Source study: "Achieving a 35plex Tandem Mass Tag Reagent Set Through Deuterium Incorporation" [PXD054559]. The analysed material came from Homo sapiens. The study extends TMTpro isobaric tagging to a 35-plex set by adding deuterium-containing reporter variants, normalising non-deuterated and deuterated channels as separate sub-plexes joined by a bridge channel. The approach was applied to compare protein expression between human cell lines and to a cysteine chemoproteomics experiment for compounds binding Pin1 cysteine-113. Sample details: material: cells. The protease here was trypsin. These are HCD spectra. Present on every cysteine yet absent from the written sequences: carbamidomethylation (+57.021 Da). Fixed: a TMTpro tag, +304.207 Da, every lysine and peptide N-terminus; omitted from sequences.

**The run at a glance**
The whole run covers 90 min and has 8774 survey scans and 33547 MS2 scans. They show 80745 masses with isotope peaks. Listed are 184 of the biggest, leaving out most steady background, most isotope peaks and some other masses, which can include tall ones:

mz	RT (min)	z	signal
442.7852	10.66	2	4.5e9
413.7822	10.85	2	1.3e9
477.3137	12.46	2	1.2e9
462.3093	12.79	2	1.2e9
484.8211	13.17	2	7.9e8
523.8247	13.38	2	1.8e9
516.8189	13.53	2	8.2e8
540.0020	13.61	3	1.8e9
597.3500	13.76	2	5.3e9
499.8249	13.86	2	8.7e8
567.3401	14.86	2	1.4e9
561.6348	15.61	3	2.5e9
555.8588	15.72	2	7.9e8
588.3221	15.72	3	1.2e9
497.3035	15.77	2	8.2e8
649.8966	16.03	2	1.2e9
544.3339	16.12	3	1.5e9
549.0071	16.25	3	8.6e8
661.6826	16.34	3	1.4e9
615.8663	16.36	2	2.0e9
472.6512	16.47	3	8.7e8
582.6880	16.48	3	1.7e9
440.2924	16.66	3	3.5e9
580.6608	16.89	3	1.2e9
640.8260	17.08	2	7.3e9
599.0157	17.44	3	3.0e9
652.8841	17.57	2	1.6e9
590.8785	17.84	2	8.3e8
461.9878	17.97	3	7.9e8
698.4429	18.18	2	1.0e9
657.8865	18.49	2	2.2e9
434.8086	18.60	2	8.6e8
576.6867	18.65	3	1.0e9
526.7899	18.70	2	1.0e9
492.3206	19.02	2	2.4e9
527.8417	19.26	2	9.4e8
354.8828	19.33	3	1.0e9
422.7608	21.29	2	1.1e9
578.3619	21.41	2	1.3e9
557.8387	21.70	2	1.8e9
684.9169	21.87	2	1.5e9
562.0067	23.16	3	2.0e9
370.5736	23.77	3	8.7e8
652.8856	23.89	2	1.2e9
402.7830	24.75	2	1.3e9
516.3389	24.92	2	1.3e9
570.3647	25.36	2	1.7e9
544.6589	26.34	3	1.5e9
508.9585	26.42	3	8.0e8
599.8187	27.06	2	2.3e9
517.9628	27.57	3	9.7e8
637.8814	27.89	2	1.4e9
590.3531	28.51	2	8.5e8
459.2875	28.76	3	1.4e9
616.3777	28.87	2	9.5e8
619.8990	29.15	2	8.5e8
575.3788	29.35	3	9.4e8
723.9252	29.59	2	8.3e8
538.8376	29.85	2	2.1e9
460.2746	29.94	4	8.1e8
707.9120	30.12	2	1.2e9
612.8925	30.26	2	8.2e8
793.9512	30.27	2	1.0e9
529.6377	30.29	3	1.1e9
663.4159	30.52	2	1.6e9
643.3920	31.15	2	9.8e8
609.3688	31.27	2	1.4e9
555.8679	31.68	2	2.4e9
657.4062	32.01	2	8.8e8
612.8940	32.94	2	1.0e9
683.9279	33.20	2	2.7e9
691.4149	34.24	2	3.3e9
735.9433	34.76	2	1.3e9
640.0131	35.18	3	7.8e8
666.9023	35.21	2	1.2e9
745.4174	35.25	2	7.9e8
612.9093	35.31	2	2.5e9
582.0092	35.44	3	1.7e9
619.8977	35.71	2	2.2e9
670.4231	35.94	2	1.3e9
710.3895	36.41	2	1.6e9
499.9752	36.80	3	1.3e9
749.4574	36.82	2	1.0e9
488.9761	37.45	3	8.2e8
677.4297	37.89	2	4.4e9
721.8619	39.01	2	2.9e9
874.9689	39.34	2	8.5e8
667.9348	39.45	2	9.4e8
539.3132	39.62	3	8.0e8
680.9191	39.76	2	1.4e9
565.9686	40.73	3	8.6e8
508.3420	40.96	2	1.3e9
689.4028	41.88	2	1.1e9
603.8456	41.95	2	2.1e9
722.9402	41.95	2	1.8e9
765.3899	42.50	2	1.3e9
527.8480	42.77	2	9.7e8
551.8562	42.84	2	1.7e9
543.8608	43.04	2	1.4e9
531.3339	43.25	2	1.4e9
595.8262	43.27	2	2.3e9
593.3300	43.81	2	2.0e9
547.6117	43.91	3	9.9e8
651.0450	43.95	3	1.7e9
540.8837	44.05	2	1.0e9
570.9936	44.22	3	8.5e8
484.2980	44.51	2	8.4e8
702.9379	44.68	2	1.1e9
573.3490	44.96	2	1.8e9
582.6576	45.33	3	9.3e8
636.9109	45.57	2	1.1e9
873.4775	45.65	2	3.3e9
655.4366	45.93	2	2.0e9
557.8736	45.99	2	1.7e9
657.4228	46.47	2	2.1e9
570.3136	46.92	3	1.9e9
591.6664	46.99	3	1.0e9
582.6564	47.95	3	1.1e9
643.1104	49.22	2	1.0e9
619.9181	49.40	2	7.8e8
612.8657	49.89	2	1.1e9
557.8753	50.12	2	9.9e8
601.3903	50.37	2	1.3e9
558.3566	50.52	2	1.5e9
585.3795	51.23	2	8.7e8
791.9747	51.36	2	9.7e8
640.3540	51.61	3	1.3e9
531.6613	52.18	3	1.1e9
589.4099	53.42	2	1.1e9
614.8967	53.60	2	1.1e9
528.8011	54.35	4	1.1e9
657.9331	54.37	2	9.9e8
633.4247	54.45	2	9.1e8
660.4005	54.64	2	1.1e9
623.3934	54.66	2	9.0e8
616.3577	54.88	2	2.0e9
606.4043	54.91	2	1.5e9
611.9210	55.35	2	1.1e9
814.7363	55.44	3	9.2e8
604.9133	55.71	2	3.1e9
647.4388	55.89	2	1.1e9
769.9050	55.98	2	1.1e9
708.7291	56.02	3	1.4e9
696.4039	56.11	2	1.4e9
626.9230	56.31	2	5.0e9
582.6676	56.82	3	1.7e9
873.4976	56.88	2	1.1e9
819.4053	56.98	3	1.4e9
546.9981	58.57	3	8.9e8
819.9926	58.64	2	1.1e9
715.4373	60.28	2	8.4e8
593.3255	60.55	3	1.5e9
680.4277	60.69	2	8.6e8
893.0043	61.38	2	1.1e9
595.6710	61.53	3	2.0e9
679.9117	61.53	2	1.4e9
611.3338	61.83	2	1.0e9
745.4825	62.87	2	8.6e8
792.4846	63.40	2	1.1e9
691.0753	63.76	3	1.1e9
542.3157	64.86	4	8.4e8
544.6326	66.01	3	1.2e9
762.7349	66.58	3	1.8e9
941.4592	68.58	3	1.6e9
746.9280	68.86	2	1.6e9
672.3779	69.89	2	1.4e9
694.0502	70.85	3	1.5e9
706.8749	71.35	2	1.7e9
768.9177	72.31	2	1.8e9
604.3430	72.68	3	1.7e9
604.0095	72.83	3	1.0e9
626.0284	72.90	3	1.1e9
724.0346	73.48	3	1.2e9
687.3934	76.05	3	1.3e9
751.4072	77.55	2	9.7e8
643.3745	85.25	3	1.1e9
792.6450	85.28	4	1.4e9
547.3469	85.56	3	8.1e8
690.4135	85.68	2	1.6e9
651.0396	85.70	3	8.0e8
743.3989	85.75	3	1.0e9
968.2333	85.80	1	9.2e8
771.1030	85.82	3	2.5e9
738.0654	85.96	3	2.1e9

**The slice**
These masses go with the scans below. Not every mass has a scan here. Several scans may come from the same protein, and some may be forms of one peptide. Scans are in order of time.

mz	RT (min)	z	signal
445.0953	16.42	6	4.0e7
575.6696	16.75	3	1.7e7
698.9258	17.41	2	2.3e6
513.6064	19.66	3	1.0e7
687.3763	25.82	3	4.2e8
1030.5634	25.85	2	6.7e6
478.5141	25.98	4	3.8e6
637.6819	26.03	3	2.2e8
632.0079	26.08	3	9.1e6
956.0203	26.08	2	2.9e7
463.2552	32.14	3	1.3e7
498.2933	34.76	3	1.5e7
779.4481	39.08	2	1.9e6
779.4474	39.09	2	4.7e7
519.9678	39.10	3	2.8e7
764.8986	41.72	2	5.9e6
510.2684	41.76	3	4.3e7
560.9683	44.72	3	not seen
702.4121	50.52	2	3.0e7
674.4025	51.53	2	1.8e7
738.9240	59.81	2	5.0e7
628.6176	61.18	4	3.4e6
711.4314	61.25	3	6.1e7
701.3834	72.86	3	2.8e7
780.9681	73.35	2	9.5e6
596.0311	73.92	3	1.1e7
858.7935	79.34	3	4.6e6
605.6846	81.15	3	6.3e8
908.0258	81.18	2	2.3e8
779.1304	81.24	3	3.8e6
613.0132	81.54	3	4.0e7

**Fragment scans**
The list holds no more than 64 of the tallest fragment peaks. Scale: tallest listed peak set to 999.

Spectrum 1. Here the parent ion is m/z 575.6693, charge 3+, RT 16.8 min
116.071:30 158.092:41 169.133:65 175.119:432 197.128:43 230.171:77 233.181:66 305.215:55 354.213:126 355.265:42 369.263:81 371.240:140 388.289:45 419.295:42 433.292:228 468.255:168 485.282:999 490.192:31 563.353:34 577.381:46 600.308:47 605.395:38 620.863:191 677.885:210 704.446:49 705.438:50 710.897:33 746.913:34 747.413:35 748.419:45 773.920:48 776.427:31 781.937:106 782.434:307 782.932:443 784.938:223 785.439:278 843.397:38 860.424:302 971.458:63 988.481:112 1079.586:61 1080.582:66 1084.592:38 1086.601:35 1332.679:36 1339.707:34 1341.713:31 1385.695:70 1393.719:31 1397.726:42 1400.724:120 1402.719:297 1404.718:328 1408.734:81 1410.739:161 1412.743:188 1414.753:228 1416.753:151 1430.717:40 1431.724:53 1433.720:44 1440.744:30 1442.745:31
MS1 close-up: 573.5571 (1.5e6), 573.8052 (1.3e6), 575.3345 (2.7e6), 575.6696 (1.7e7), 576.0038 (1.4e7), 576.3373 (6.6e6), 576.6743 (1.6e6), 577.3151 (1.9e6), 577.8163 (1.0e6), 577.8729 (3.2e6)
Interpreted peaks: y1-NH3 at 158.092, internal PV-CO at 169.133, y1 at 175.119, internal PV at 197.128, cleaved tag at 305.215, y3-NH3 at 354.213, b1 2+ at 369.263, y3 at 371.240, b2 2+ at 433.292, y4-NH3 at 468.255, y4 at 485.282, internal PYDN at 490.192, b4 2+ at 563.353, y5 at 600.308, b5 2+ at 620.863, b6 2+ at 677.885, y7-NH3 at 843.397, y7 at 860.424, y8-NH3 at 971.458, y8 at 988.481
Best candidate: KQPYDNPVR (99%)
Protein: Transmembrane 9 superfamily member 4 (TM9SF4, Q92544)

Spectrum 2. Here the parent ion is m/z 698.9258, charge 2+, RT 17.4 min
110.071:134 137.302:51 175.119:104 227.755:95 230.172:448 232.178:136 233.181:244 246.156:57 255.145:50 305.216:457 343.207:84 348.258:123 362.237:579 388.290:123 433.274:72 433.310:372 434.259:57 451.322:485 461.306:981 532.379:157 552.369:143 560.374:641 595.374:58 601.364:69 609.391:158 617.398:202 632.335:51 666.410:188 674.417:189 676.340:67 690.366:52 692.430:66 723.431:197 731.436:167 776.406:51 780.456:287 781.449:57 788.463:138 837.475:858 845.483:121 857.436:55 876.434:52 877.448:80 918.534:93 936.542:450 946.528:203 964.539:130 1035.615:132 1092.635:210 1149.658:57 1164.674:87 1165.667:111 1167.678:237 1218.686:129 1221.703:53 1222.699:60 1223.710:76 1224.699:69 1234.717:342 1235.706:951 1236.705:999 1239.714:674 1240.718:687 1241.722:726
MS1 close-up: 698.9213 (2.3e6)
Interpreted peaks: cleaved tag at 305.216, b1 at 362.237, a2 at 433.310, y1 at 451.322, b2 at 461.306, a3 at 532.379, y2 at 552.369, b3 at 560.374, y3 at 609.391, b4 at 617.398, y4 at 666.410, b5 at 674.417, y5 at 723.431, b6 at 731.436, y6 at 780.456, b7 at 788.463, y7 at 837.475, b8 at 845.483, y8-H2O at 918.534, y8 at 936.542, b9 at 946.528, y9 at 1035.615
Best candidate: GVVGGGGGTK (99%)
Protein: Myotubularin-related protein 12 (MTMR12, Q9C0I1)

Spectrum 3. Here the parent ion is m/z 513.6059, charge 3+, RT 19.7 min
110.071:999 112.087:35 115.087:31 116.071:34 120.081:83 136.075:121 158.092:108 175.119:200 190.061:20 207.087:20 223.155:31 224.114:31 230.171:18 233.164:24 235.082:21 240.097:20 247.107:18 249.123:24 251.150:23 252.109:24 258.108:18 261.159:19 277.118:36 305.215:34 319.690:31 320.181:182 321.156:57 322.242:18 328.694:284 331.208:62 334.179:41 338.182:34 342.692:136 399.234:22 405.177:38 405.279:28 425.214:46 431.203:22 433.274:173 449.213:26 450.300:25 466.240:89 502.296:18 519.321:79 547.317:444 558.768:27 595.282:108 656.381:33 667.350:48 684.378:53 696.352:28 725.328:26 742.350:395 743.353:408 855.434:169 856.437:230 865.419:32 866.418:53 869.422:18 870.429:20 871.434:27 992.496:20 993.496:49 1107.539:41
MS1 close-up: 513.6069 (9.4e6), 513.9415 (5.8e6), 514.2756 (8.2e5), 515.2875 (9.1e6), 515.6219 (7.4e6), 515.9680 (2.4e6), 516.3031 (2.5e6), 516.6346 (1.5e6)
Interpreted peaks: immonium H at 110.071, immonium R-NH3 at 112.087, immonium F at 120.081, immonium Y at 136.075, y1-NH3 at 158.092, y1 at 175.119, internal HL-CO at 223.155, internal NH-CO at 224.114, internal LF-CO at 233.164, internal EQ-H2O at 240.097, internal FE-CO at 249.123, internal HL at 251.150, internal NH at 252.109, internal EQ at 258.108, internal LF at 261.159, internal FE at 277.118, cleaved tag at 305.215, y2-NH3 at 321.156, b3-NH3 2+ at 334.179, y2 at 338.182, b3 2+ at 342.692, b4 2+ at 399.234, internal FEQ at 405.177, a1 at 405.279, b1 at 433.274, y3-NH3 at 449.213, y3 at 466.240, a2 at 519.321, b2 at 547.317, y4 at 595.282, a3 at 656.381, b3-NH3 at 667.350, b3 at 684.378, y5-NH3 at 725.328, y5 at 742.350, y6 at 855.434, y7 at 992.496
Best candidate: QNHLFEQYR (99%)
Protein: Cysteine--tRNA ligase, cytoplasmic (CARS1, P49589)

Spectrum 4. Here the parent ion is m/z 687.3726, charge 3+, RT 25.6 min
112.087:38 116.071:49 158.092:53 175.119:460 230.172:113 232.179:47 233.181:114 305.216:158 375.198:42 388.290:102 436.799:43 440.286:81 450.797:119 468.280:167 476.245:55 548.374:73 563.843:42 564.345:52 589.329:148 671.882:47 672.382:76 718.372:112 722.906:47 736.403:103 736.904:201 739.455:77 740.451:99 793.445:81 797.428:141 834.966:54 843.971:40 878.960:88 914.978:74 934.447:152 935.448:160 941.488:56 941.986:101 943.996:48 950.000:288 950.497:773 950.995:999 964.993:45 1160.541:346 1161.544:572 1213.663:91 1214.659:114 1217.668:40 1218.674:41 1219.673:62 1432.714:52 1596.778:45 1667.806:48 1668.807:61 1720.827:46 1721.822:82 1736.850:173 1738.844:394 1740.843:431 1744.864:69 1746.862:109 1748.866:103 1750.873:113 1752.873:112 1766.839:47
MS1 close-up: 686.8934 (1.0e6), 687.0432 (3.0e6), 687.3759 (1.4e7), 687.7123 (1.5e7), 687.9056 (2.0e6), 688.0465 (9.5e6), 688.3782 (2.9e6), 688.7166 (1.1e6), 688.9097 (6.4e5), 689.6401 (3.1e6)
Interpreted peaks: immonium R-NH3 at 112.087, y1-NH3 at 158.092, y1 at 175.119, cleaved tag at 305.216, y3 at 375.198, a1 at 440.286, b2 2+ at 450.797, b1 at 468.280, y4 at 476.245, b4 2+ at 563.843, b4 2+ isotope at 564.345, y5 at 589.329, b6 2+ at 671.882, b6 2+ isotope at 672.382, y6 at 718.372, b7 2+ at 736.403, y8 at 934.447, y8 isotope at 935.448, y10 at 1160.541
Best candidate: YKPESEELTAER (90%)
Protein: Protein disulfide-isomerase (P4HB, P07237)

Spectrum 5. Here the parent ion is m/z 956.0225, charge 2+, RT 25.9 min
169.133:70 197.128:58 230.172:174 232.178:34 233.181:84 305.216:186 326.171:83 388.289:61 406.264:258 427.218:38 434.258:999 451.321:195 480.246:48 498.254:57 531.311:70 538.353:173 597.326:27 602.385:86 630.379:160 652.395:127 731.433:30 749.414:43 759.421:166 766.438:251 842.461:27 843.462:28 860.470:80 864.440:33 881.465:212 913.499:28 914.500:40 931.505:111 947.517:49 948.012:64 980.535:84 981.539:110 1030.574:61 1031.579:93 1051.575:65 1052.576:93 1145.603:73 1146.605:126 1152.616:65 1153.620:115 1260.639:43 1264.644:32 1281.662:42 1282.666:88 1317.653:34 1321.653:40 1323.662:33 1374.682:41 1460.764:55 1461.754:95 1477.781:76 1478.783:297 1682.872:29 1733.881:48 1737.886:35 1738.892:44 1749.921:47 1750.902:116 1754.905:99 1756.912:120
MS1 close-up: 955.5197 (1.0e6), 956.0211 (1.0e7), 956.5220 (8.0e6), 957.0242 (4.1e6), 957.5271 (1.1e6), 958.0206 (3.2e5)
Interpreted peaks: internal PV-CO at 169.133, internal PV at 197.128, cleaved tag at 305.216, internal PVE at 326.171, a1 at 406.264, internal PVET at 427.218, b1 at 434.258, y1 at 451.321, internal PVETA at 498.254, b2 at 531.311, y2 at 538.353, internal PVETAV at 597.326, a3 at 602.385, b3 at 630.379, y3 at 652.395, y4-NH3 at 749.414, b4 at 759.421, y4 at 766.438, b5-H2O at 842.461, b5-H2O isotope at 843.462, b5 at 860.470, y5-NH3 at 864.440, y5 at 881.465, b6-H2O at 913.499, b6 at 931.505, parent-NH3 2+ at 947.517, parent-NH3 2+ isotope at 948.012, y6 at 980.535, b7 at 1030.574, y7 at 1051.575, b8 at 1145.603, y8 at 1152.616, y9-NH3 at 1264.644, y9 at 1281.662, y11-NH3 at 1460.764, y11 at 1477.781
Best candidate: EPVETAVDNNSK (99%)
Protein: Anamorsin (CIAPIN1, Q6FI81)

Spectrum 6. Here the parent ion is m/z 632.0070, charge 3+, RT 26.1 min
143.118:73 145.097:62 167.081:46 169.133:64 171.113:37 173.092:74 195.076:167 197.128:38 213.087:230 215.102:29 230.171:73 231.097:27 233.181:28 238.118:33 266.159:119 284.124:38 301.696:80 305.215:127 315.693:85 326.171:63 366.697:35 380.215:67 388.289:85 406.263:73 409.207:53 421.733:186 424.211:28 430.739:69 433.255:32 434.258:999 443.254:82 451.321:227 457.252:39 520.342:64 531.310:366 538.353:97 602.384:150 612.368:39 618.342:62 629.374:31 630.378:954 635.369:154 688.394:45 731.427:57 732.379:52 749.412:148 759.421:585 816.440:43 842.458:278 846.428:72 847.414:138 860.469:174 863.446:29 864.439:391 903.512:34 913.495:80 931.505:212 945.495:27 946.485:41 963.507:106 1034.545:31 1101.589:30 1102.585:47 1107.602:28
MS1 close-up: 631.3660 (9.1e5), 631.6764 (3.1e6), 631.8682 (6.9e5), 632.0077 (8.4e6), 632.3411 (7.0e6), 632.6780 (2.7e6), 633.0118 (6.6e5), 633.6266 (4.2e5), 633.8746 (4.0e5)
Compared with scan 5, the neutral mass is about 17.03 Da lighter. The peaks in common include scan 5's b1, b2, b3, b4, b5, b6, y1 and y2. Shifted by that mass: that scan's y3 to 635.369, y4 to 749.412, y5 to 864.439, y6 to 963.507, y7 to 1034.545.
Interpreted peaks: internal AV-CO at 143.118, internal TA-CO at 145.097, internal PV-CO at 169.133, internal AV at 171.113, internal TA at 173.092, internal PV at 197.128, internal ET-H2O at 213.087, internal VD at 215.102, internal ET at 231.097, cleaved tag at 305.215, internal PVE at 326.171, y4-NH3 2+ at 366.697, a1 at 406.263, y5-NH3 2+ at 424.211, b1 at 434.258, y1 at 451.321, y2-H2O at 520.342, b2 at 531.310, y2 at 538.353, a3 at 602.384, b3-H2O at 612.368, y3-NH3 at 618.342, b3 at 630.378, y3 at 635.369, a4 at 731.427, y4-NH3 at 732.379, y4 at 749.412, b4 at 759.421, b5-H2O at 842.458, y5-H2O at 846.428, y5-NH3 at 847.414, b5 at 860.469, y5 at 864.439, a6 at 903.512, b6-H2O at 913.495, b6 at 931.505, y6-H2O at 945.495, y6-NH3 at 946.485, y6 at 963.507, y7 at 1034.545
Best candidate: EPVETAVDNN(-17.03)SK (75%); alternatively something else (25%)
Protein: Anamorsin (CIAPIN1, Q6FI81), if the peptide is right

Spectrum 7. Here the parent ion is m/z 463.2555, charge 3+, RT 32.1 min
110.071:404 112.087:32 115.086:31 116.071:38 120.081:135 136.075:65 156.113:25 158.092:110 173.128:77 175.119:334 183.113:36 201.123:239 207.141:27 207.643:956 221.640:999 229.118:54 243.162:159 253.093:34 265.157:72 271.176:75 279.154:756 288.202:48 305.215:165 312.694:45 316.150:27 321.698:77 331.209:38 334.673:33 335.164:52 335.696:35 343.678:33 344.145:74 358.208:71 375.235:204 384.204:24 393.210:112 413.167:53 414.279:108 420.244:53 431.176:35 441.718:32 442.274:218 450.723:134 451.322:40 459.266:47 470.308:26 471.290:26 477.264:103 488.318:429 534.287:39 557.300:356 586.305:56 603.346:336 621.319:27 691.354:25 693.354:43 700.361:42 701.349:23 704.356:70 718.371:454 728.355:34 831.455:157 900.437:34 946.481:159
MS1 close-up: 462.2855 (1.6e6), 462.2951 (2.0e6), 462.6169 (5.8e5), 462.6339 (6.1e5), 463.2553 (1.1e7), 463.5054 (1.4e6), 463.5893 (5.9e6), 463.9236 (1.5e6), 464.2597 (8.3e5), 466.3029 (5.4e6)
Interpreted peaks: immonium H at 110.071, immonium R-NH3 at 112.087, y1-NH3 at 158.092, internal LS-CO at 173.128, y1 at 175.119, internal LS-H2O at 183.113, internal LS at 201.123, b1 2+ at 221.640, internal DL at 229.118, y2-NH3 at 271.176, b2 2+ at 279.154, y2 at 288.202, cleaved tag at 305.215, internal DLS at 316.150, b3 2+ at 335.696, internal DLD at 344.145, y3-NH3 at 358.208, y3 at 375.235, b4-H2O 2+ at 384.204, b4 2+ at 393.210, a1 at 414.279, internal DDLS at 431.176, b5-H2O 2+ at 441.718, b1 at 442.274, b5 2+ at 450.723, y4-H2O at 470.308, y4-NH3 at 471.290, y4 at 488.318, b2 at 557.300, y5 at 603.346, y6-H2O at 700.361, y6-NH3 at 701.349, y6 at 718.371, y7 at 831.455, b5 at 900.437, y8 at 946.481
Best candidate: HDLDDLSLR (99%)
Protein: DNA repair protein RAD51 homolog 3 (RAD51C, O43502)

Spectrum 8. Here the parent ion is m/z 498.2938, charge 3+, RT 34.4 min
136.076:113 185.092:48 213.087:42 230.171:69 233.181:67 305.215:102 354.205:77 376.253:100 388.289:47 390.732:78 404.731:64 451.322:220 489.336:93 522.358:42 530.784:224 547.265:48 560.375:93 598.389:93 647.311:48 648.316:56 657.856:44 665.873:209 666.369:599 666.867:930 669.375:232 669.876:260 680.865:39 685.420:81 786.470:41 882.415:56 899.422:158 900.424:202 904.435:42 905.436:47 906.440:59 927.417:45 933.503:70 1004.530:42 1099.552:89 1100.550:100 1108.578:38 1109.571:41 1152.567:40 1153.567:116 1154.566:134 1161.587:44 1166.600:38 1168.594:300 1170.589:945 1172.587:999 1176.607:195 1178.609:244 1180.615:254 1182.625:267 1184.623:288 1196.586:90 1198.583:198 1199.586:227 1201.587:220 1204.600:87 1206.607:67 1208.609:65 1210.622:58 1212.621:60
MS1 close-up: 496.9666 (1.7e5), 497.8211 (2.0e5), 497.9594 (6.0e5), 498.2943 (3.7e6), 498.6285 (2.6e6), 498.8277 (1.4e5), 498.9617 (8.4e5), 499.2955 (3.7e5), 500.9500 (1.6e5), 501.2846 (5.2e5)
Interpreted peaks: immonium Y at 136.076, cleaved tag at 305.215, b1 at 376.253, y1 at 451.322, b2 at 489.336, y2 at 522.358, b3 at 560.375, y3 at 685.420, y5 at 933.503, y6 at 1004.530
Best candidate: ALAPEYAK plus a sodium ion in place of a proton (+21.982 Da), site not determined (40%); alternatively something else (60%)
Protein: Protein disulfide-isomerase (P4HB, P07237), if the peptide is right

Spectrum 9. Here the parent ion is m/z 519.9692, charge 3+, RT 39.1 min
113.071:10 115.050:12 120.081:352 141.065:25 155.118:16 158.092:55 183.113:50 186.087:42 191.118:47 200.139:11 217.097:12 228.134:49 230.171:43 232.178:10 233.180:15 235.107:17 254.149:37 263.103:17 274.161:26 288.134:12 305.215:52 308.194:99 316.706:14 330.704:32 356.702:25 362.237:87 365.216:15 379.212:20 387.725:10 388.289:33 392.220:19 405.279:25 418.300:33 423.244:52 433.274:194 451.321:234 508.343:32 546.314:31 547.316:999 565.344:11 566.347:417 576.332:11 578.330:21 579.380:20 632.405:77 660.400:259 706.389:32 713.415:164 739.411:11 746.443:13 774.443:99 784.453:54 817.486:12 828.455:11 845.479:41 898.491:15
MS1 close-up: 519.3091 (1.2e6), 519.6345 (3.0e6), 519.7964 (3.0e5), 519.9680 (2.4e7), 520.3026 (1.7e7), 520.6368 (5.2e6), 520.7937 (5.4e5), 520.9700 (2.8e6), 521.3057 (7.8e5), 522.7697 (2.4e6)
Interpreted peaks: immonium F at 120.081, internal AN-CO at 158.092, internal AN at 186.087, internal NI-CO at 200.139, internal NI at 228.134, internal FD-CO at 235.107, internal FD at 263.103, cleaved tag at 305.215, b1 at 362.237, a2 at 405.279, b2 at 433.274, y1 at 451.321, b3 at 547.316, y2 at 566.347, a4 at 632.405, b4 at 660.400, y3 at 713.415, a5 at 746.443, b5 at 774.443, y4 at 784.453, a6 at 817.486, b6-NH3 at 828.455, b6 at 845.479, y5 at 898.491
Best candidate: GANINAFDK (99%)
Protein: Serine/threonine-protein phosphatase 6 regulatory ankyrin repeat subunit A (ANKRD28, O15084) (or a close relative)

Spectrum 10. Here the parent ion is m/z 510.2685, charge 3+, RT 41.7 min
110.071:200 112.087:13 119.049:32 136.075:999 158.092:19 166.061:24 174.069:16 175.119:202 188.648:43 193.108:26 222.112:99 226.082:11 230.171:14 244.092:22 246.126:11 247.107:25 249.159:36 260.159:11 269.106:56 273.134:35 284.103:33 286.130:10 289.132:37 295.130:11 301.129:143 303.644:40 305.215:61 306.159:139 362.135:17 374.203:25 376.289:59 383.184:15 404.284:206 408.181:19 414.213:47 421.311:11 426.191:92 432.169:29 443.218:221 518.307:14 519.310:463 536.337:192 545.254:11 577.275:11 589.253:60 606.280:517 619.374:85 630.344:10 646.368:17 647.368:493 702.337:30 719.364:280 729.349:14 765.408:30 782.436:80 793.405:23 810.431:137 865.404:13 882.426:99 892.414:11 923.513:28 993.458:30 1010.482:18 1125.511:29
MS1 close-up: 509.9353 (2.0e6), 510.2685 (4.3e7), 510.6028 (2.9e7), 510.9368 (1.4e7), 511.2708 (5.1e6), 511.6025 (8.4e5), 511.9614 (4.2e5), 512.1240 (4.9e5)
Interpreted peaks: immonium H at 110.071, immonium R-NH3 at 112.087, immonium Y at 136.075, y1-NH3 at 158.092, y1 at 175.119, y3 2+ at 222.112, internal DQ at 244.092, internal HM at 269.106, internal YH-CO at 273.134, y2-NH3 at 289.132, y4-NH3 2+ at 295.130, internal YH at 301.129, y4 2+ at 303.644, cleaved tag at 305.215, y2 at 306.159, a1 at 376.289, b1 at 404.284, internal LYH at 414.213, y3-NH3 at 426.191, internal YHM at 432.169, y3 at 443.218, b2 at 519.310, internal LYHM at 545.254, internal YLYH at 577.275, y4-NH3 at 589.253, y4 at 606.280, a3 at 619.374, b3-NH3 at 630.344, b3 at 647.368, y5-NH3 at 702.337, y5 at 719.364, a4 at 782.436, b4-NH3 at 793.405, b4 at 810.431, y6-NH3 at 865.404, y6 at 882.426, b5 at 923.513, y7-NH3 at 993.458, y7 at 1010.482, y8 at 1125.511
Best candidate: VDQYLYHMR (99%)
Protein: Hexokinase-2 (HK2, P52789)

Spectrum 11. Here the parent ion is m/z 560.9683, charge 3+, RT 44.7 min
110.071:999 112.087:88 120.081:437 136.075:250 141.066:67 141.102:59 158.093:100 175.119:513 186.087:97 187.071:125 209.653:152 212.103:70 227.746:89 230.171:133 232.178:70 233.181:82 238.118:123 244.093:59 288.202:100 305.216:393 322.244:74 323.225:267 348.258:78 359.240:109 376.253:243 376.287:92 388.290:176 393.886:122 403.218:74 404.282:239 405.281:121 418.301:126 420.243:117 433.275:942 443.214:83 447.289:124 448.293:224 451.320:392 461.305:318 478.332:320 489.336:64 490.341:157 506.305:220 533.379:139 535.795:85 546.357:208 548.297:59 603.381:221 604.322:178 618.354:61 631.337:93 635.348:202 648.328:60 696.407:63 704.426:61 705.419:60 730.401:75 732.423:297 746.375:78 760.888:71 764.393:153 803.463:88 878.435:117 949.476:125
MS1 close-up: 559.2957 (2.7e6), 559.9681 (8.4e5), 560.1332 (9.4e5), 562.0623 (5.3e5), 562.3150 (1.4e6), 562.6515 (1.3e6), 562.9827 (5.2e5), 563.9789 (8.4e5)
Interpreted peaks: immonium R-NH3 at 112.087, immonium F at 120.081, y1-NH3 at 158.093, y1 at 175.119, y2 at 288.202, cleaved tag at 305.216, y3 at 359.240, a1 at 405.281, b1 at 433.275, y4 at 506.305, b2 at 546.357, b3 at 603.381, y5 at 635.348, a4 at 704.426, b4 at 732.423, y6-H2O at 746.375, y6 at 764.393, b5 at 803.463, y7 at 878.435, y8 at 949.476
Best candidate: QLGEANEEFALR (99%)
Protein: Lipid droplet-regulating VLDL assembly factor AUP1 (AUP1, Q9Y679)

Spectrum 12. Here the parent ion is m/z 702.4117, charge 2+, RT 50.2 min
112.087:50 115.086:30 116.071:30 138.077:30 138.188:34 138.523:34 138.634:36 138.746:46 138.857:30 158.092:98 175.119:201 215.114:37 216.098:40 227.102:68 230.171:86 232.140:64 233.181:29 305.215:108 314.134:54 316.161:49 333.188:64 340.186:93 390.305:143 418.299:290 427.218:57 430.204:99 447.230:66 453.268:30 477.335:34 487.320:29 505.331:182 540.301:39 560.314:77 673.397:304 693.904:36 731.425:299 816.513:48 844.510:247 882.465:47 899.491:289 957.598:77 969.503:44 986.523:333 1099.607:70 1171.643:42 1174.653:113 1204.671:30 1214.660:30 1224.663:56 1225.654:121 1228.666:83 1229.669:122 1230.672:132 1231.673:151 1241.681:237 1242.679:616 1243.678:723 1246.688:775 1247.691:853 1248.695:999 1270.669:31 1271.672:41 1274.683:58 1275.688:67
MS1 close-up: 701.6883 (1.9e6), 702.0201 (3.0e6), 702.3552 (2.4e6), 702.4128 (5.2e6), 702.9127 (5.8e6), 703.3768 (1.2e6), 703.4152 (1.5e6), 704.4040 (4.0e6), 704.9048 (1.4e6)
Interpreted peaks: immonium R-NH3 at 112.087, y1-NH3 at 158.092, y1 at 175.119, y2-NH3 at 215.114, y2 at 232.140, cleaved tag at 305.215, internal SPE at 314.134, y3-NH3 at 316.161, y3 at 333.188, internal PEL at 340.186, a1 at 390.305, b1 at 418.299, internal SPEL at 427.218, y4-NH3 at 430.204, y4 at 447.230, internal PELL at 453.268, a2 at 477.335, b2-H2O at 487.320, b2 at 505.331, y5 at 560.314, y6 at 673.397, parent-NH3 2+ at 693.904, b4 at 731.425, a5 at 816.513, b5 at 844.510, y8-NH3 at 882.465, y8 at 899.491, b6 at 957.598, y9-NH3 at 969.503, y9 at 986.523
Best candidate: LSPELLNTGR (99%)
Protein: Hexokinase-2 (HK2, P52789)

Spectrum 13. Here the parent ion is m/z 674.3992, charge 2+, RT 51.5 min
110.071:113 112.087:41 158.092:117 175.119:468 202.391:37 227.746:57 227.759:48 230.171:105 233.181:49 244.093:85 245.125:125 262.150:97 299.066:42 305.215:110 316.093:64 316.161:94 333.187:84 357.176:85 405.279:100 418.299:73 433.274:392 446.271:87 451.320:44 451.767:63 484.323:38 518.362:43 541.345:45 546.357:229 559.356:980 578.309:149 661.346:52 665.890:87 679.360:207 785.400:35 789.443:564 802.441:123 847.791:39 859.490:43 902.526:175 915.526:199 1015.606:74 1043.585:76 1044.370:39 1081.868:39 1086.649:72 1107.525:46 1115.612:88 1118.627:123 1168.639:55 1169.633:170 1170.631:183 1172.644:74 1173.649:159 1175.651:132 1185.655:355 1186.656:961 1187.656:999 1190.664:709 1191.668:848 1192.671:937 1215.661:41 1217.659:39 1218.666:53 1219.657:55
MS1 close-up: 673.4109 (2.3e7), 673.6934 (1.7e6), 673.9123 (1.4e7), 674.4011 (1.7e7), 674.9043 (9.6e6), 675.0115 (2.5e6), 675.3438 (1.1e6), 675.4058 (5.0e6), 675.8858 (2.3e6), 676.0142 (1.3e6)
Interpreted peaks: immonium R-NH3 at 112.087, y1-NH3 at 158.092, y1 at 175.119, y2-NH3 at 245.125, y2 at 262.150, cleaved tag at 305.215, y3-NH3 at 316.161, y3 at 333.187, internal IQD at 357.176, a1 at 405.279, b1 at 433.274, y4 at 446.271, a2 at 518.362, y5-H2O at 541.345, b2 at 546.357, y5 at 559.356, parent-NH3 2+ at 665.890, b4 at 789.443, y7 at 802.441, b5 at 902.526, y8 at 915.526, b6 at 1015.606, b7 at 1086.649
Best candidate: QIQDLLASR (99%)
Protein: Transforming growth factor-beta receptor-associated protein 1 (TGFBRAP1, Q8WUH2)

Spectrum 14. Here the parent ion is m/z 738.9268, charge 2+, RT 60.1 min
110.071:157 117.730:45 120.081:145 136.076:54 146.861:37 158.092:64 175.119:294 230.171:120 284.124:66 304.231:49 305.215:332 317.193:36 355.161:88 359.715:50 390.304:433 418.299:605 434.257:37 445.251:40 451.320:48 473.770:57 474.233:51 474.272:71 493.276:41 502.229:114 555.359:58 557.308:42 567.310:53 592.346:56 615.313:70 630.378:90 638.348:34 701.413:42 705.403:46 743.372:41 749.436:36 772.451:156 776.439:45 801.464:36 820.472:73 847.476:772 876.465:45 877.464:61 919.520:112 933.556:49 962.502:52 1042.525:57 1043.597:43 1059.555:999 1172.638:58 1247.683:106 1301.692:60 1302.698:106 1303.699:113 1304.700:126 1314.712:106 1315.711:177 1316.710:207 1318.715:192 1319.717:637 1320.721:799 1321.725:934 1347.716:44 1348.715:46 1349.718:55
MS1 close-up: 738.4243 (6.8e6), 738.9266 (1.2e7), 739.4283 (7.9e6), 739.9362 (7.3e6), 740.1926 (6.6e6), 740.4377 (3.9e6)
Interpreted peaks: immonium F at 120.081, y1-NH3 at 158.092, y1 at 175.119, internal PDA at 284.124, cleaved tag at 305.215, y3 at 317.193, internal PDAA at 355.161, a1 at 390.304, b1 at 418.299, y4 at 445.251, internal PDAAF at 502.229, internal PDAAFI at 615.313, b3 at 630.378, b4 at 701.413, y6 at 705.403, b5 at 772.451, y7 at 776.439, y8 at 847.476, b6 at 919.520, y9 at 962.502, y10-NH3 at 1042.525, y10 at 1059.555
Best candidate: IPDAAFIQAAR (99%)
Protein: Intron Large complex component GCFC2 (GCFC2, P16383)

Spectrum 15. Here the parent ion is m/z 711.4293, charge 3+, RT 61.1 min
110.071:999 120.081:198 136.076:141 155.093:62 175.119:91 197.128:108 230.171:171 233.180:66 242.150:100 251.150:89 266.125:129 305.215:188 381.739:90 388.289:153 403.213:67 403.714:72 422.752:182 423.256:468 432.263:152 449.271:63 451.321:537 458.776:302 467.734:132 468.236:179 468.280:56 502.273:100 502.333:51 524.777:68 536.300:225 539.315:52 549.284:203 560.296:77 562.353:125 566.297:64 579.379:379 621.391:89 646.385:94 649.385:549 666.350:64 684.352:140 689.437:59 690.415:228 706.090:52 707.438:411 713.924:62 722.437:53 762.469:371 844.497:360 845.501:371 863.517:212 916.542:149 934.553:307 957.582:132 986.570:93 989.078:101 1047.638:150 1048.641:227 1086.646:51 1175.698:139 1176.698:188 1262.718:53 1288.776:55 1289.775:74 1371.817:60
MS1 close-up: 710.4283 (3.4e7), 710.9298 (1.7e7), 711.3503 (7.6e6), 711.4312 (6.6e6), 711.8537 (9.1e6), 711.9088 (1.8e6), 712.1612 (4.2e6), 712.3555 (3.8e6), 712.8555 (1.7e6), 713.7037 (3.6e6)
Interpreted peaks: immonium H at 110.071, internal LQ at 242.150, internal LH at 251.150, internal HQ at 266.125, cleaved tag at 305.215, y4 2+ at 422.752, b2 at 449.271, y1 at 451.321, b3 at 536.300, y2-NH3 at 562.353, y2 at 579.379, a4 at 621.391, b4 at 649.385, y3-NH3 at 690.415, y3 at 707.438, b5 at 762.469, y4 at 844.497, b6-H2O at 845.501, b6 at 863.517, b7-H2O at 916.542, b7 at 934.553, y5 at 957.582, b8 at 1047.638, b9 at 1175.698, b9 isotope at 1176.698, b10 at 1288.776, b10 isotope at 1289.775
Best candidate: GSSILTALQLHQQK (99%)
Protein: DNA repair protein XRCC3 (XRCC3, O43542)

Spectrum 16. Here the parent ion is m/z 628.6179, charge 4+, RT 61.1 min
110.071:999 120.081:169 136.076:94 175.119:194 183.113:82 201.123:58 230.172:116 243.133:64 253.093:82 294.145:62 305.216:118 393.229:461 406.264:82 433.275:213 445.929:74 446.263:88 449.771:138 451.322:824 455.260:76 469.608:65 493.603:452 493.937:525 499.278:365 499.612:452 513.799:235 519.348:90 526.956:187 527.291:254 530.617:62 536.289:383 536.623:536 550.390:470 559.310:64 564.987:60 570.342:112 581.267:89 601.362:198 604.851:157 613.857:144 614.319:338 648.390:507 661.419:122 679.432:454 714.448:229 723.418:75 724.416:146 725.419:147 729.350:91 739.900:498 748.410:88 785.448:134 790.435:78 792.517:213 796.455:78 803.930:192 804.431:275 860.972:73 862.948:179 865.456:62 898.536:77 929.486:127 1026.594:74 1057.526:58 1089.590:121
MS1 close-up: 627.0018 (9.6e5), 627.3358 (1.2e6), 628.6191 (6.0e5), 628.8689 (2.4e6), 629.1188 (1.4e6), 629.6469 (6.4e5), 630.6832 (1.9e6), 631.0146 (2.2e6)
Interpreted peaks: immonium H at 110.071, internal LS-H2O at 183.113, internal LS at 201.123, internal LE at 243.133, internal HD at 253.093, cleaved tag at 305.216, b4 2+ at 393.229, b1 at 406.264, b5 2+ at 449.771, y1 at 451.322, b9 3+ at 455.260, b10 3+ at 493.603, b10 3+ isotope at 493.937, b6 2+ at 513.799, b2 at 519.348, b11 3+ at 536.289, b11 3+ isotope at 536.623, y2 at 550.390, b7 2+ at 570.342, b8-H2O 2+ at 604.851, b8 2+ at 613.857, b3 at 648.390, y3-H2O at 661.419, y3 at 679.432, b10 2+ at 739.900, b4 at 785.448, y4 at 792.517, b11 2+ at 803.930, b11 2+ isotope at 804.431, b5 at 898.536, b6 at 1026.594
Best candidate: TLEHLQLSHDQLLEVK (99%)
Protein: Hexokinase-2 (HK2, P52789)

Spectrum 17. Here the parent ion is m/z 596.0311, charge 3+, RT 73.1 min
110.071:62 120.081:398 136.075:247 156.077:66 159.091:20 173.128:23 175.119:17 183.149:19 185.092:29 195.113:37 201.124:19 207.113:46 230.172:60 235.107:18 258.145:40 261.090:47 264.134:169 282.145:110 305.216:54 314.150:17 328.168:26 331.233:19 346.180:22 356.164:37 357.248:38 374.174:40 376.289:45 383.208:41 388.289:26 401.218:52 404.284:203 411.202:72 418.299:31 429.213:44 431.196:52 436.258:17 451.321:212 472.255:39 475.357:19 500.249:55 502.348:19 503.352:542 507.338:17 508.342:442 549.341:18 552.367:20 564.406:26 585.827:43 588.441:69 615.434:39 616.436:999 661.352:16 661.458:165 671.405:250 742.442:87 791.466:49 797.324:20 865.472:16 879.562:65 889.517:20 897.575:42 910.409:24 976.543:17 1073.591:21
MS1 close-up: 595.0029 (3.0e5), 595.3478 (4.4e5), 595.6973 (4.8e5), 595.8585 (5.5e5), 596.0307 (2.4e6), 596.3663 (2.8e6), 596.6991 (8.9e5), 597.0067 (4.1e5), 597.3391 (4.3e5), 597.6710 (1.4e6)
Interpreted peaks: immonium F at 120.081, immonium Y at 136.075, internal PS at 185.092, internal PP at 195.113, internal SF-CO at 207.113, internal SF at 235.107, internal PPS-H2O at 264.134, internal PPS at 282.145, cleaved tag at 305.216, a1 at 376.289, b1 at 404.284, internal PPSF at 429.213, y1 at 451.321, a2 at 475.357, internal PPSFA at 500.249, b2 at 503.352, y2 at 508.342, y8 2+ at 585.827, a3 at 588.441, b3 at 616.436, y3 at 671.405, y4 at 742.442, b6-H2O at 879.562, y5 at 889.517, b6 at 897.575, y6 at 976.543, y7 at 1073.591
Best candidate: VVIPPSFAYGK (99%)
Protein: Peptidyl-prolyl cis-trans isomerase FKBP7 (FKBP7, Q9Y680)

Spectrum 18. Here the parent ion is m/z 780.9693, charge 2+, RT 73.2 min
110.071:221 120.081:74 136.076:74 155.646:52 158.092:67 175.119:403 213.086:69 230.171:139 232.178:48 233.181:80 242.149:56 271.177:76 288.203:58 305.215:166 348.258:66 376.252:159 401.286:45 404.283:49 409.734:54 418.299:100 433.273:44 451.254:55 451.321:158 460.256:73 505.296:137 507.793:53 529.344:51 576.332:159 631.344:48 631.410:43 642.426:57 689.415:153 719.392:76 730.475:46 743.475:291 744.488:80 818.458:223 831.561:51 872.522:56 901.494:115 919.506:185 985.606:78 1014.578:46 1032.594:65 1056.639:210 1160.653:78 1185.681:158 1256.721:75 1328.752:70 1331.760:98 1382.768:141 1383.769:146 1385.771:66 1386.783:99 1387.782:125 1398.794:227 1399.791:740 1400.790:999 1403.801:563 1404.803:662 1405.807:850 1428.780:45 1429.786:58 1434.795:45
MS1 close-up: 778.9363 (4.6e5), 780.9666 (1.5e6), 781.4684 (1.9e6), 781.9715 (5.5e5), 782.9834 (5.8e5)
Interpreted peaks: y1-NH3 at 158.092, y1 at 175.119, y2-NH3 at 271.177, y2 at 288.203, cleaved tag at 305.215, a1 at 348.258, b1 at 376.252, y3 at 401.286, b2 at 505.296, y4 at 529.344, b3 at 576.332, y5 at 642.426, b4 at 689.415, y6 at 743.475, b5 at 818.458, y7 at 872.522, b6-H2O at 901.494, b6 at 919.506, y8 at 985.606, b7-H2O at 1014.578, b7 at 1032.594, y9 at 1056.639, b8 at 1160.653, y10 at 1185.681, b9-NH3 at 1256.721
Best candidate: AEALETLQIIR (99%)
Protein: DNA repair protein RAD51 homolog 3 (RAD51C, O43502)

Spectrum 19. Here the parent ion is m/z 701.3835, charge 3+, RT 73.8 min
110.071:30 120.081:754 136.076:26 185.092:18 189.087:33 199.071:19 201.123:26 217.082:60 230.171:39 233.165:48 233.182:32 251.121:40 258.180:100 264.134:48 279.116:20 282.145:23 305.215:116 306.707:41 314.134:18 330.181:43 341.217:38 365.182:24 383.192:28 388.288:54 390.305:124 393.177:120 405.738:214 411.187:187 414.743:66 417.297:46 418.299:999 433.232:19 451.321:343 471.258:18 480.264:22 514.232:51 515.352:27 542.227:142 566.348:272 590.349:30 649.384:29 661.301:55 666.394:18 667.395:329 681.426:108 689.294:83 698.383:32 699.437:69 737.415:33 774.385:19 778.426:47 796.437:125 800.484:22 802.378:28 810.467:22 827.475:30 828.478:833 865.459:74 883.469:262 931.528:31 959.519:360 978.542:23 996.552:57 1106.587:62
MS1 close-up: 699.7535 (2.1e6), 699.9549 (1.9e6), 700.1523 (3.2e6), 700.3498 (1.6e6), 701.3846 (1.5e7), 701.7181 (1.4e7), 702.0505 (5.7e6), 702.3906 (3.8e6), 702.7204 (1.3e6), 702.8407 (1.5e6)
Interpreted peaks: immonium F at 120.081, internal PS at 185.092, internal SE-CO at 189.087, internal SE-H2O at 199.071, internal LS at 201.123, internal SE at 217.082, internal MF-CO at 251.121, internal PPS-H2O at 264.134, internal MF at 279.116, internal PPS at 282.145, cleaved tag at 305.215, internal PSE at 314.134, a1 at 390.305, internal PPSE at 411.187, b1 at 418.299, y5-H2O 2+ at 433.232, y1 at 451.321, b2 at 515.352, internal PPSEM at 542.227, y2 at 566.348, y3-H2O at 649.384, y3 at 667.395, b4-H2O at 681.426, internal PPSEMF at 689.294, b4 at 699.437, y4-H2O at 778.426, y4 at 796.437, a5 at 800.484, b5-H2O at 810.467, b5 at 828.478, y5-H2O at 865.459, y5 at 883.469, a6 at 931.528, b6 at 959.519, y6-H2O at 978.542, y6 at 996.552, b7 at 1106.587
Best candidate: IPPSEMFLSETDK (99%)
Protein: Cysteine--tRNA ligase, cytoplasmic (CARS1, P49589)

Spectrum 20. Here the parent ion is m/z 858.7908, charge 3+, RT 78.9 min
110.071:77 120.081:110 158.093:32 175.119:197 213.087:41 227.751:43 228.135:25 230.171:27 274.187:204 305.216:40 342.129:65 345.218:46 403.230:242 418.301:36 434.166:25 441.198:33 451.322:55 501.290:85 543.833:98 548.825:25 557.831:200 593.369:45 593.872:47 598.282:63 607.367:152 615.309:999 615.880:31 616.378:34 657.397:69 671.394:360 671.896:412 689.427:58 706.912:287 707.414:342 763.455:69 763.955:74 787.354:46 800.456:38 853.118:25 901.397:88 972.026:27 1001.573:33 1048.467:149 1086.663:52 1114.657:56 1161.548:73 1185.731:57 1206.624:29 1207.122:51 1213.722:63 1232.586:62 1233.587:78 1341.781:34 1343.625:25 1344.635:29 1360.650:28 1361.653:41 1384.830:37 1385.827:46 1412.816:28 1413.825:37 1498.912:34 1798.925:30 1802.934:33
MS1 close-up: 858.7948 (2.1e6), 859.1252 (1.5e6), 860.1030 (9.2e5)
Interpreted peaks: immonium F at 120.081, y1-NH3 at 158.093, y1 at 175.119, internal DP at 213.087, internal VQ at 228.135, y2 at 274.187, cleaved tag at 305.216, internal PDE at 342.129, b3 2+ at 345.218, y3 at 403.230, b1 at 418.301, internal FNGD at 434.166, internal PDEV at 441.198, b6 2+ at 501.290, b7-H2O 2+ at 548.825, b7 2+ at 557.831, y5-NH3 at 598.282, b8 2+ at 607.367, y5 at 615.309, b9 2+ at 671.394, b9 2+ isotope at 671.896, b3 at 689.427, b10 2+ at 706.912, b10 2+ isotope at 707.414, b11 2+ at 763.455, b11 2+ isotope at 763.955, y7 at 787.354, b4-NH3 at 800.456, y8 at 901.397, b6 at 1001.573, y9 at 1048.467, a7 at 1086.663, b7 at 1114.657, y10 at 1161.548, a8 at 1185.731, b8 at 1213.722, y11 at 1232.586, y11 isotope at 1233.587, b9 at 1341.781, y12-NH3 at 1343.625, y12-NH3 isotope at 1344.635, y12 at 1360.650, y12 isotope at 1361.653, a10 at 1384.830, a10 isotope at 1385.827, b10 at 1412.816, b10 isotope at 1413.825
Best candidate: LRDQPSLVQAIFNGDPDEVR via the M+1 peak (90%)
Protein: Serine/threonine-protein phosphatase 6 regulatory ankyrin repeat subunit A (ANKRD28, O15084)

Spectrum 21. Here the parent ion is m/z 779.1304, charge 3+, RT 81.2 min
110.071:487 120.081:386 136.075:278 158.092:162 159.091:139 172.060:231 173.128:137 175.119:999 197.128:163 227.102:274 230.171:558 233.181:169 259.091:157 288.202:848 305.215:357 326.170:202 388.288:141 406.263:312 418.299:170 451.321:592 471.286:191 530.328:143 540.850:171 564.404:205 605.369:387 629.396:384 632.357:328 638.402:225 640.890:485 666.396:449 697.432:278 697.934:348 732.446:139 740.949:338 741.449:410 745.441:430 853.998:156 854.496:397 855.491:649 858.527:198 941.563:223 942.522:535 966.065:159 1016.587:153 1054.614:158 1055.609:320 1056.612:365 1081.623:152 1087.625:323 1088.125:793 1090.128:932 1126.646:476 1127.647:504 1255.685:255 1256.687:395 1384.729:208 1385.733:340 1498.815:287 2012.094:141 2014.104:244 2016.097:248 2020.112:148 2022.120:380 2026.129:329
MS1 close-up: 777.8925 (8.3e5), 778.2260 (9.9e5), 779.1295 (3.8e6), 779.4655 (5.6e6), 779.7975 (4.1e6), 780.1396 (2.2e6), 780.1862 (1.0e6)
Interpreted peaks: y1-NH3 at 158.092, y1 at 175.119, y2 at 288.202, cleaved tag at 305.215, internal PEV at 326.170, b1 at 406.263, y4 at 530.328, b4 2+ at 540.850, b5 2+ at 605.369, y5 at 629.396, b6 2+ at 640.890, b7 2+ at 697.432, b7 2+ isotope at 697.934, b8 2+ at 740.949, b8 2+ isotope at 741.449, b10 2+ at 853.998, y7 at 855.491, y8 at 942.522, y9 at 1055.609, y9 isotope at 1056.612, y10 at 1126.646, y10 isotope at 1127.647, y11 at 1255.685, y11 isotope at 1256.687, y12 at 1384.729, y12 isotope at 1385.733
Best candidate: TKLEEALSPEVLELR (99%)
Protein: BolA-like protein 1 (BOLA1, Q9Y3E2)

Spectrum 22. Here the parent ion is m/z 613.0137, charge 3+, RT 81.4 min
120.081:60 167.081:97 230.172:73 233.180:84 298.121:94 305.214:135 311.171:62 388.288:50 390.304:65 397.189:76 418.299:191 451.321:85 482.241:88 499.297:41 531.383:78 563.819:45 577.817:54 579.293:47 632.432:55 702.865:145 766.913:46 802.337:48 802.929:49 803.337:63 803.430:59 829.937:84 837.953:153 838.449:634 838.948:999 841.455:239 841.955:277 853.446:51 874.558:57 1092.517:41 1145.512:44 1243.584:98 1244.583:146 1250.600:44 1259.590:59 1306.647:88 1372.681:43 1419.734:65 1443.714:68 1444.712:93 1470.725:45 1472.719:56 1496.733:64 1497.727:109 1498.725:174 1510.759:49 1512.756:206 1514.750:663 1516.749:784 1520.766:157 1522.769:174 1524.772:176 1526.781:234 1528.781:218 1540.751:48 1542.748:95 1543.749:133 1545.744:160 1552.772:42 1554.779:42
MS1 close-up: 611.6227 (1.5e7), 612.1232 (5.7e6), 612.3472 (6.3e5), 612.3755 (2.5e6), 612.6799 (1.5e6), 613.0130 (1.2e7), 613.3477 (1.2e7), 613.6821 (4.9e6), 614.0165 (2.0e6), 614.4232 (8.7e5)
Interpreted peaks: cleaved tag at 305.214, a1 at 390.304, b1 at 418.299, y1 at 451.321, y5 2+ at 482.241, b2 at 531.383, b3 at 632.432, b5 at 874.558, y6 at 1092.517, y8 at 1306.647, y9 at 1419.734
Best candidate: LITLEEEMTK with a sodium ion in place of a proton (+21.982 Da) (unlocalised) (40%); alternatively something else (60%)
Protein: Protein disulfide-isomerase (P4HB, P07237), if the peptide is right

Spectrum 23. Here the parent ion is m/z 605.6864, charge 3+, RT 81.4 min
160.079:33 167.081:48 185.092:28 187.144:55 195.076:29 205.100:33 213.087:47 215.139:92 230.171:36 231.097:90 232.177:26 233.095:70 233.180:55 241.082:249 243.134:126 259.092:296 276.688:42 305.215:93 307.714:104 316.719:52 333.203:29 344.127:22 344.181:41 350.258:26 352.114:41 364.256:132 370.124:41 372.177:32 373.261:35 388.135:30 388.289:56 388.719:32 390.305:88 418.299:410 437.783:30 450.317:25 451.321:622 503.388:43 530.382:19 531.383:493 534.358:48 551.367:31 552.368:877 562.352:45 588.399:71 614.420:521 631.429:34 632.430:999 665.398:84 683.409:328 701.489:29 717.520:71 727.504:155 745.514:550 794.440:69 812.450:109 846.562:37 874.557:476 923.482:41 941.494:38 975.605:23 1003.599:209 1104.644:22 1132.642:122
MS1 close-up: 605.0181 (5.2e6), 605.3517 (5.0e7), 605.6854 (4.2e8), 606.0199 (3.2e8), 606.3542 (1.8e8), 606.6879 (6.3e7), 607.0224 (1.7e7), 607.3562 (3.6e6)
Interpreted peaks: internal IT-CO at 187.144, internal MT-CO at 205.100, internal IT at 215.139, internal EE-CO at 231.097, internal MT at 233.095, internal EE-H2O at 241.082, internal LE at 243.134, internal EE at 259.092, y2 2+ at 276.688, cleaved tag at 305.215, y3-H2O 2+ at 333.203, internal TLE at 344.181, internal EEE-H2O at 370.124, internal LEE at 372.177, internal EEE at 388.135, a1 at 390.305, b1 at 418.299, y1 at 451.321, a2 at 503.388, b2 at 531.383, y2-H2O at 534.358, y2 at 552.368, b3-H2O at 614.420, b3 at 632.430, y3-H2O at 665.398, y3 at 683.409, a4 at 717.520, b4-H2O at 727.504, b4 at 745.514, y4-H2O at 794.440, y4 at 812.450, a5 at 846.562, b5 at 874.557, y5-H2O at 923.482, y5 at 941.494, a6 at 975.605, b6 at 1003.599, a7 at 1104.644, b7 at 1132.642
Best candidate: LITLEEEMTK (99%)
Protein: Protein disulfide-isomerase (P4HB, P07237)

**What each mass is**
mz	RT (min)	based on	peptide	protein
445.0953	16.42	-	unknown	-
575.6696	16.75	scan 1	KQPYDNPVR	TM9SF4
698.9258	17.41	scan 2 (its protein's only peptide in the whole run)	GVVGGGGGTK	MTMR12 (rests on one peptide)
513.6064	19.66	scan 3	QNHLFEQYR	CARS1
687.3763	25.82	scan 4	YKPESEELTAER	P4HB
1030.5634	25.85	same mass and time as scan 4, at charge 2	YKPESEELTAER	P4HB
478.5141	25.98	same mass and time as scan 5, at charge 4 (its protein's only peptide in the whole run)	EPVETAVDNNSK	CIAPIN1 (rests on one peptide)
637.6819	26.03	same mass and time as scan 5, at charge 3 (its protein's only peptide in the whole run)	EPVETAVDNNSK	CIAPIN1 (rests on one peptide)
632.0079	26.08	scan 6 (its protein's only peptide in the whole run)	EPVETAVDNN(-17.03)SK (uncertain)	CIAPIN1, if the peptide is right (rests on one peptide)
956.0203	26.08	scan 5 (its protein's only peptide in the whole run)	EPVETAVDNNSK	CIAPIN1 (rests on one peptide)
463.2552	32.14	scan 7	HDLDDLSLR	RAD51C
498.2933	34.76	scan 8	ALAPEYAK plus a sodium ion in place of a proton (+21.982 Da), site not determined (only a guess)	P4HB, if the peptide is right
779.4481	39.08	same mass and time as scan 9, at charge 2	GANINAFDK	ANKRD28 (or a close relative)
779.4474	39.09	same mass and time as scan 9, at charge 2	GANINAFDK	ANKRD28 (or a close relative)
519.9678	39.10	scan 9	GANINAFDK	ANKRD28 (or a close relative)
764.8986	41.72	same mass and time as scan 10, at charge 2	VDQYLYHMR	HK2
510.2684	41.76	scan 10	VDQYLYHMR	HK2
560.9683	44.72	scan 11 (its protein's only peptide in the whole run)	QLGEANEEFALR	AUP1 (rests on one peptide)
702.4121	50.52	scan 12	LSPELLNTGR	HK2
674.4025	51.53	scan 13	QIQDLLASR	TGFBRAP1
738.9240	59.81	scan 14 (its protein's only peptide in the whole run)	IPDAAFIQAAR	GCFC2 (rests on one peptide)
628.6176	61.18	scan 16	TLEHLQLSHDQLLEVK	HK2
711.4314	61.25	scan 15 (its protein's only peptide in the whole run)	GSSILTALQLHQQK	XRCC3 (rests on one peptide)
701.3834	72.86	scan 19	IPPSEMFLSETDK	CARS1
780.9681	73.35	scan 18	AEALETLQIIR	RAD51C
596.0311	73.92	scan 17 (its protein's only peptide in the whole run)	VVIPPSFAYGK	FKBP7 (rests on one peptide)
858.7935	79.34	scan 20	LRDQPSLVQAIFNGDPDEVR via the M+1 peak	ANKRD28
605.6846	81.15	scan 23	LITLEEEMTK	P4HB
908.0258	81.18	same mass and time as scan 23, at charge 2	LITLEEEMTK	P4HB
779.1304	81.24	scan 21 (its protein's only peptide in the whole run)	TKLEEALSPEVLELR	BOLA1 (rests on one peptide)
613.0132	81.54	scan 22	LITLEEEMTK with a sodium ion in place of a proton (+21.982 Da); the site is not settled (only a guess)	P4HB, if the peptide is right

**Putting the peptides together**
- Scans 3 and 19: 2 peptides of Cysteine--tRNA ligase, cytoplasmic (CARS1, P49589). These scans cover residues 108-116 and 685-697 of its 748 residues.
- Scans 4 and 23: 2 peptides of Protein disulfide-isomerase (P4HB, P07237). These scans cover residues 317-338 of its 508 residues. Scans 8 and 22 may belong here too.
- Scans 7 and 18: 2 peptides of DNA repair protein RAD51 homolog 3 (RAD51C, O43502). These scans cover residues 55-65 and 250-258 of its 376 residues.
- Scans 9 and 20: 2 peptides of Serine/threonine-protein phosphatase 6 regulatory ankyrin repeat subunit A (ANKRD28, O15084). These scans cover residues 6-25 and 163-171 of its 1053 residues. 1 of the peptides could also come from a close relative.
- Scans 10, 12 and 16: 3 peptides of Hexokinase-2 (HK2, P52789). These scans cover residues 22-30, 324-333 and 473-488 of its 917 residues.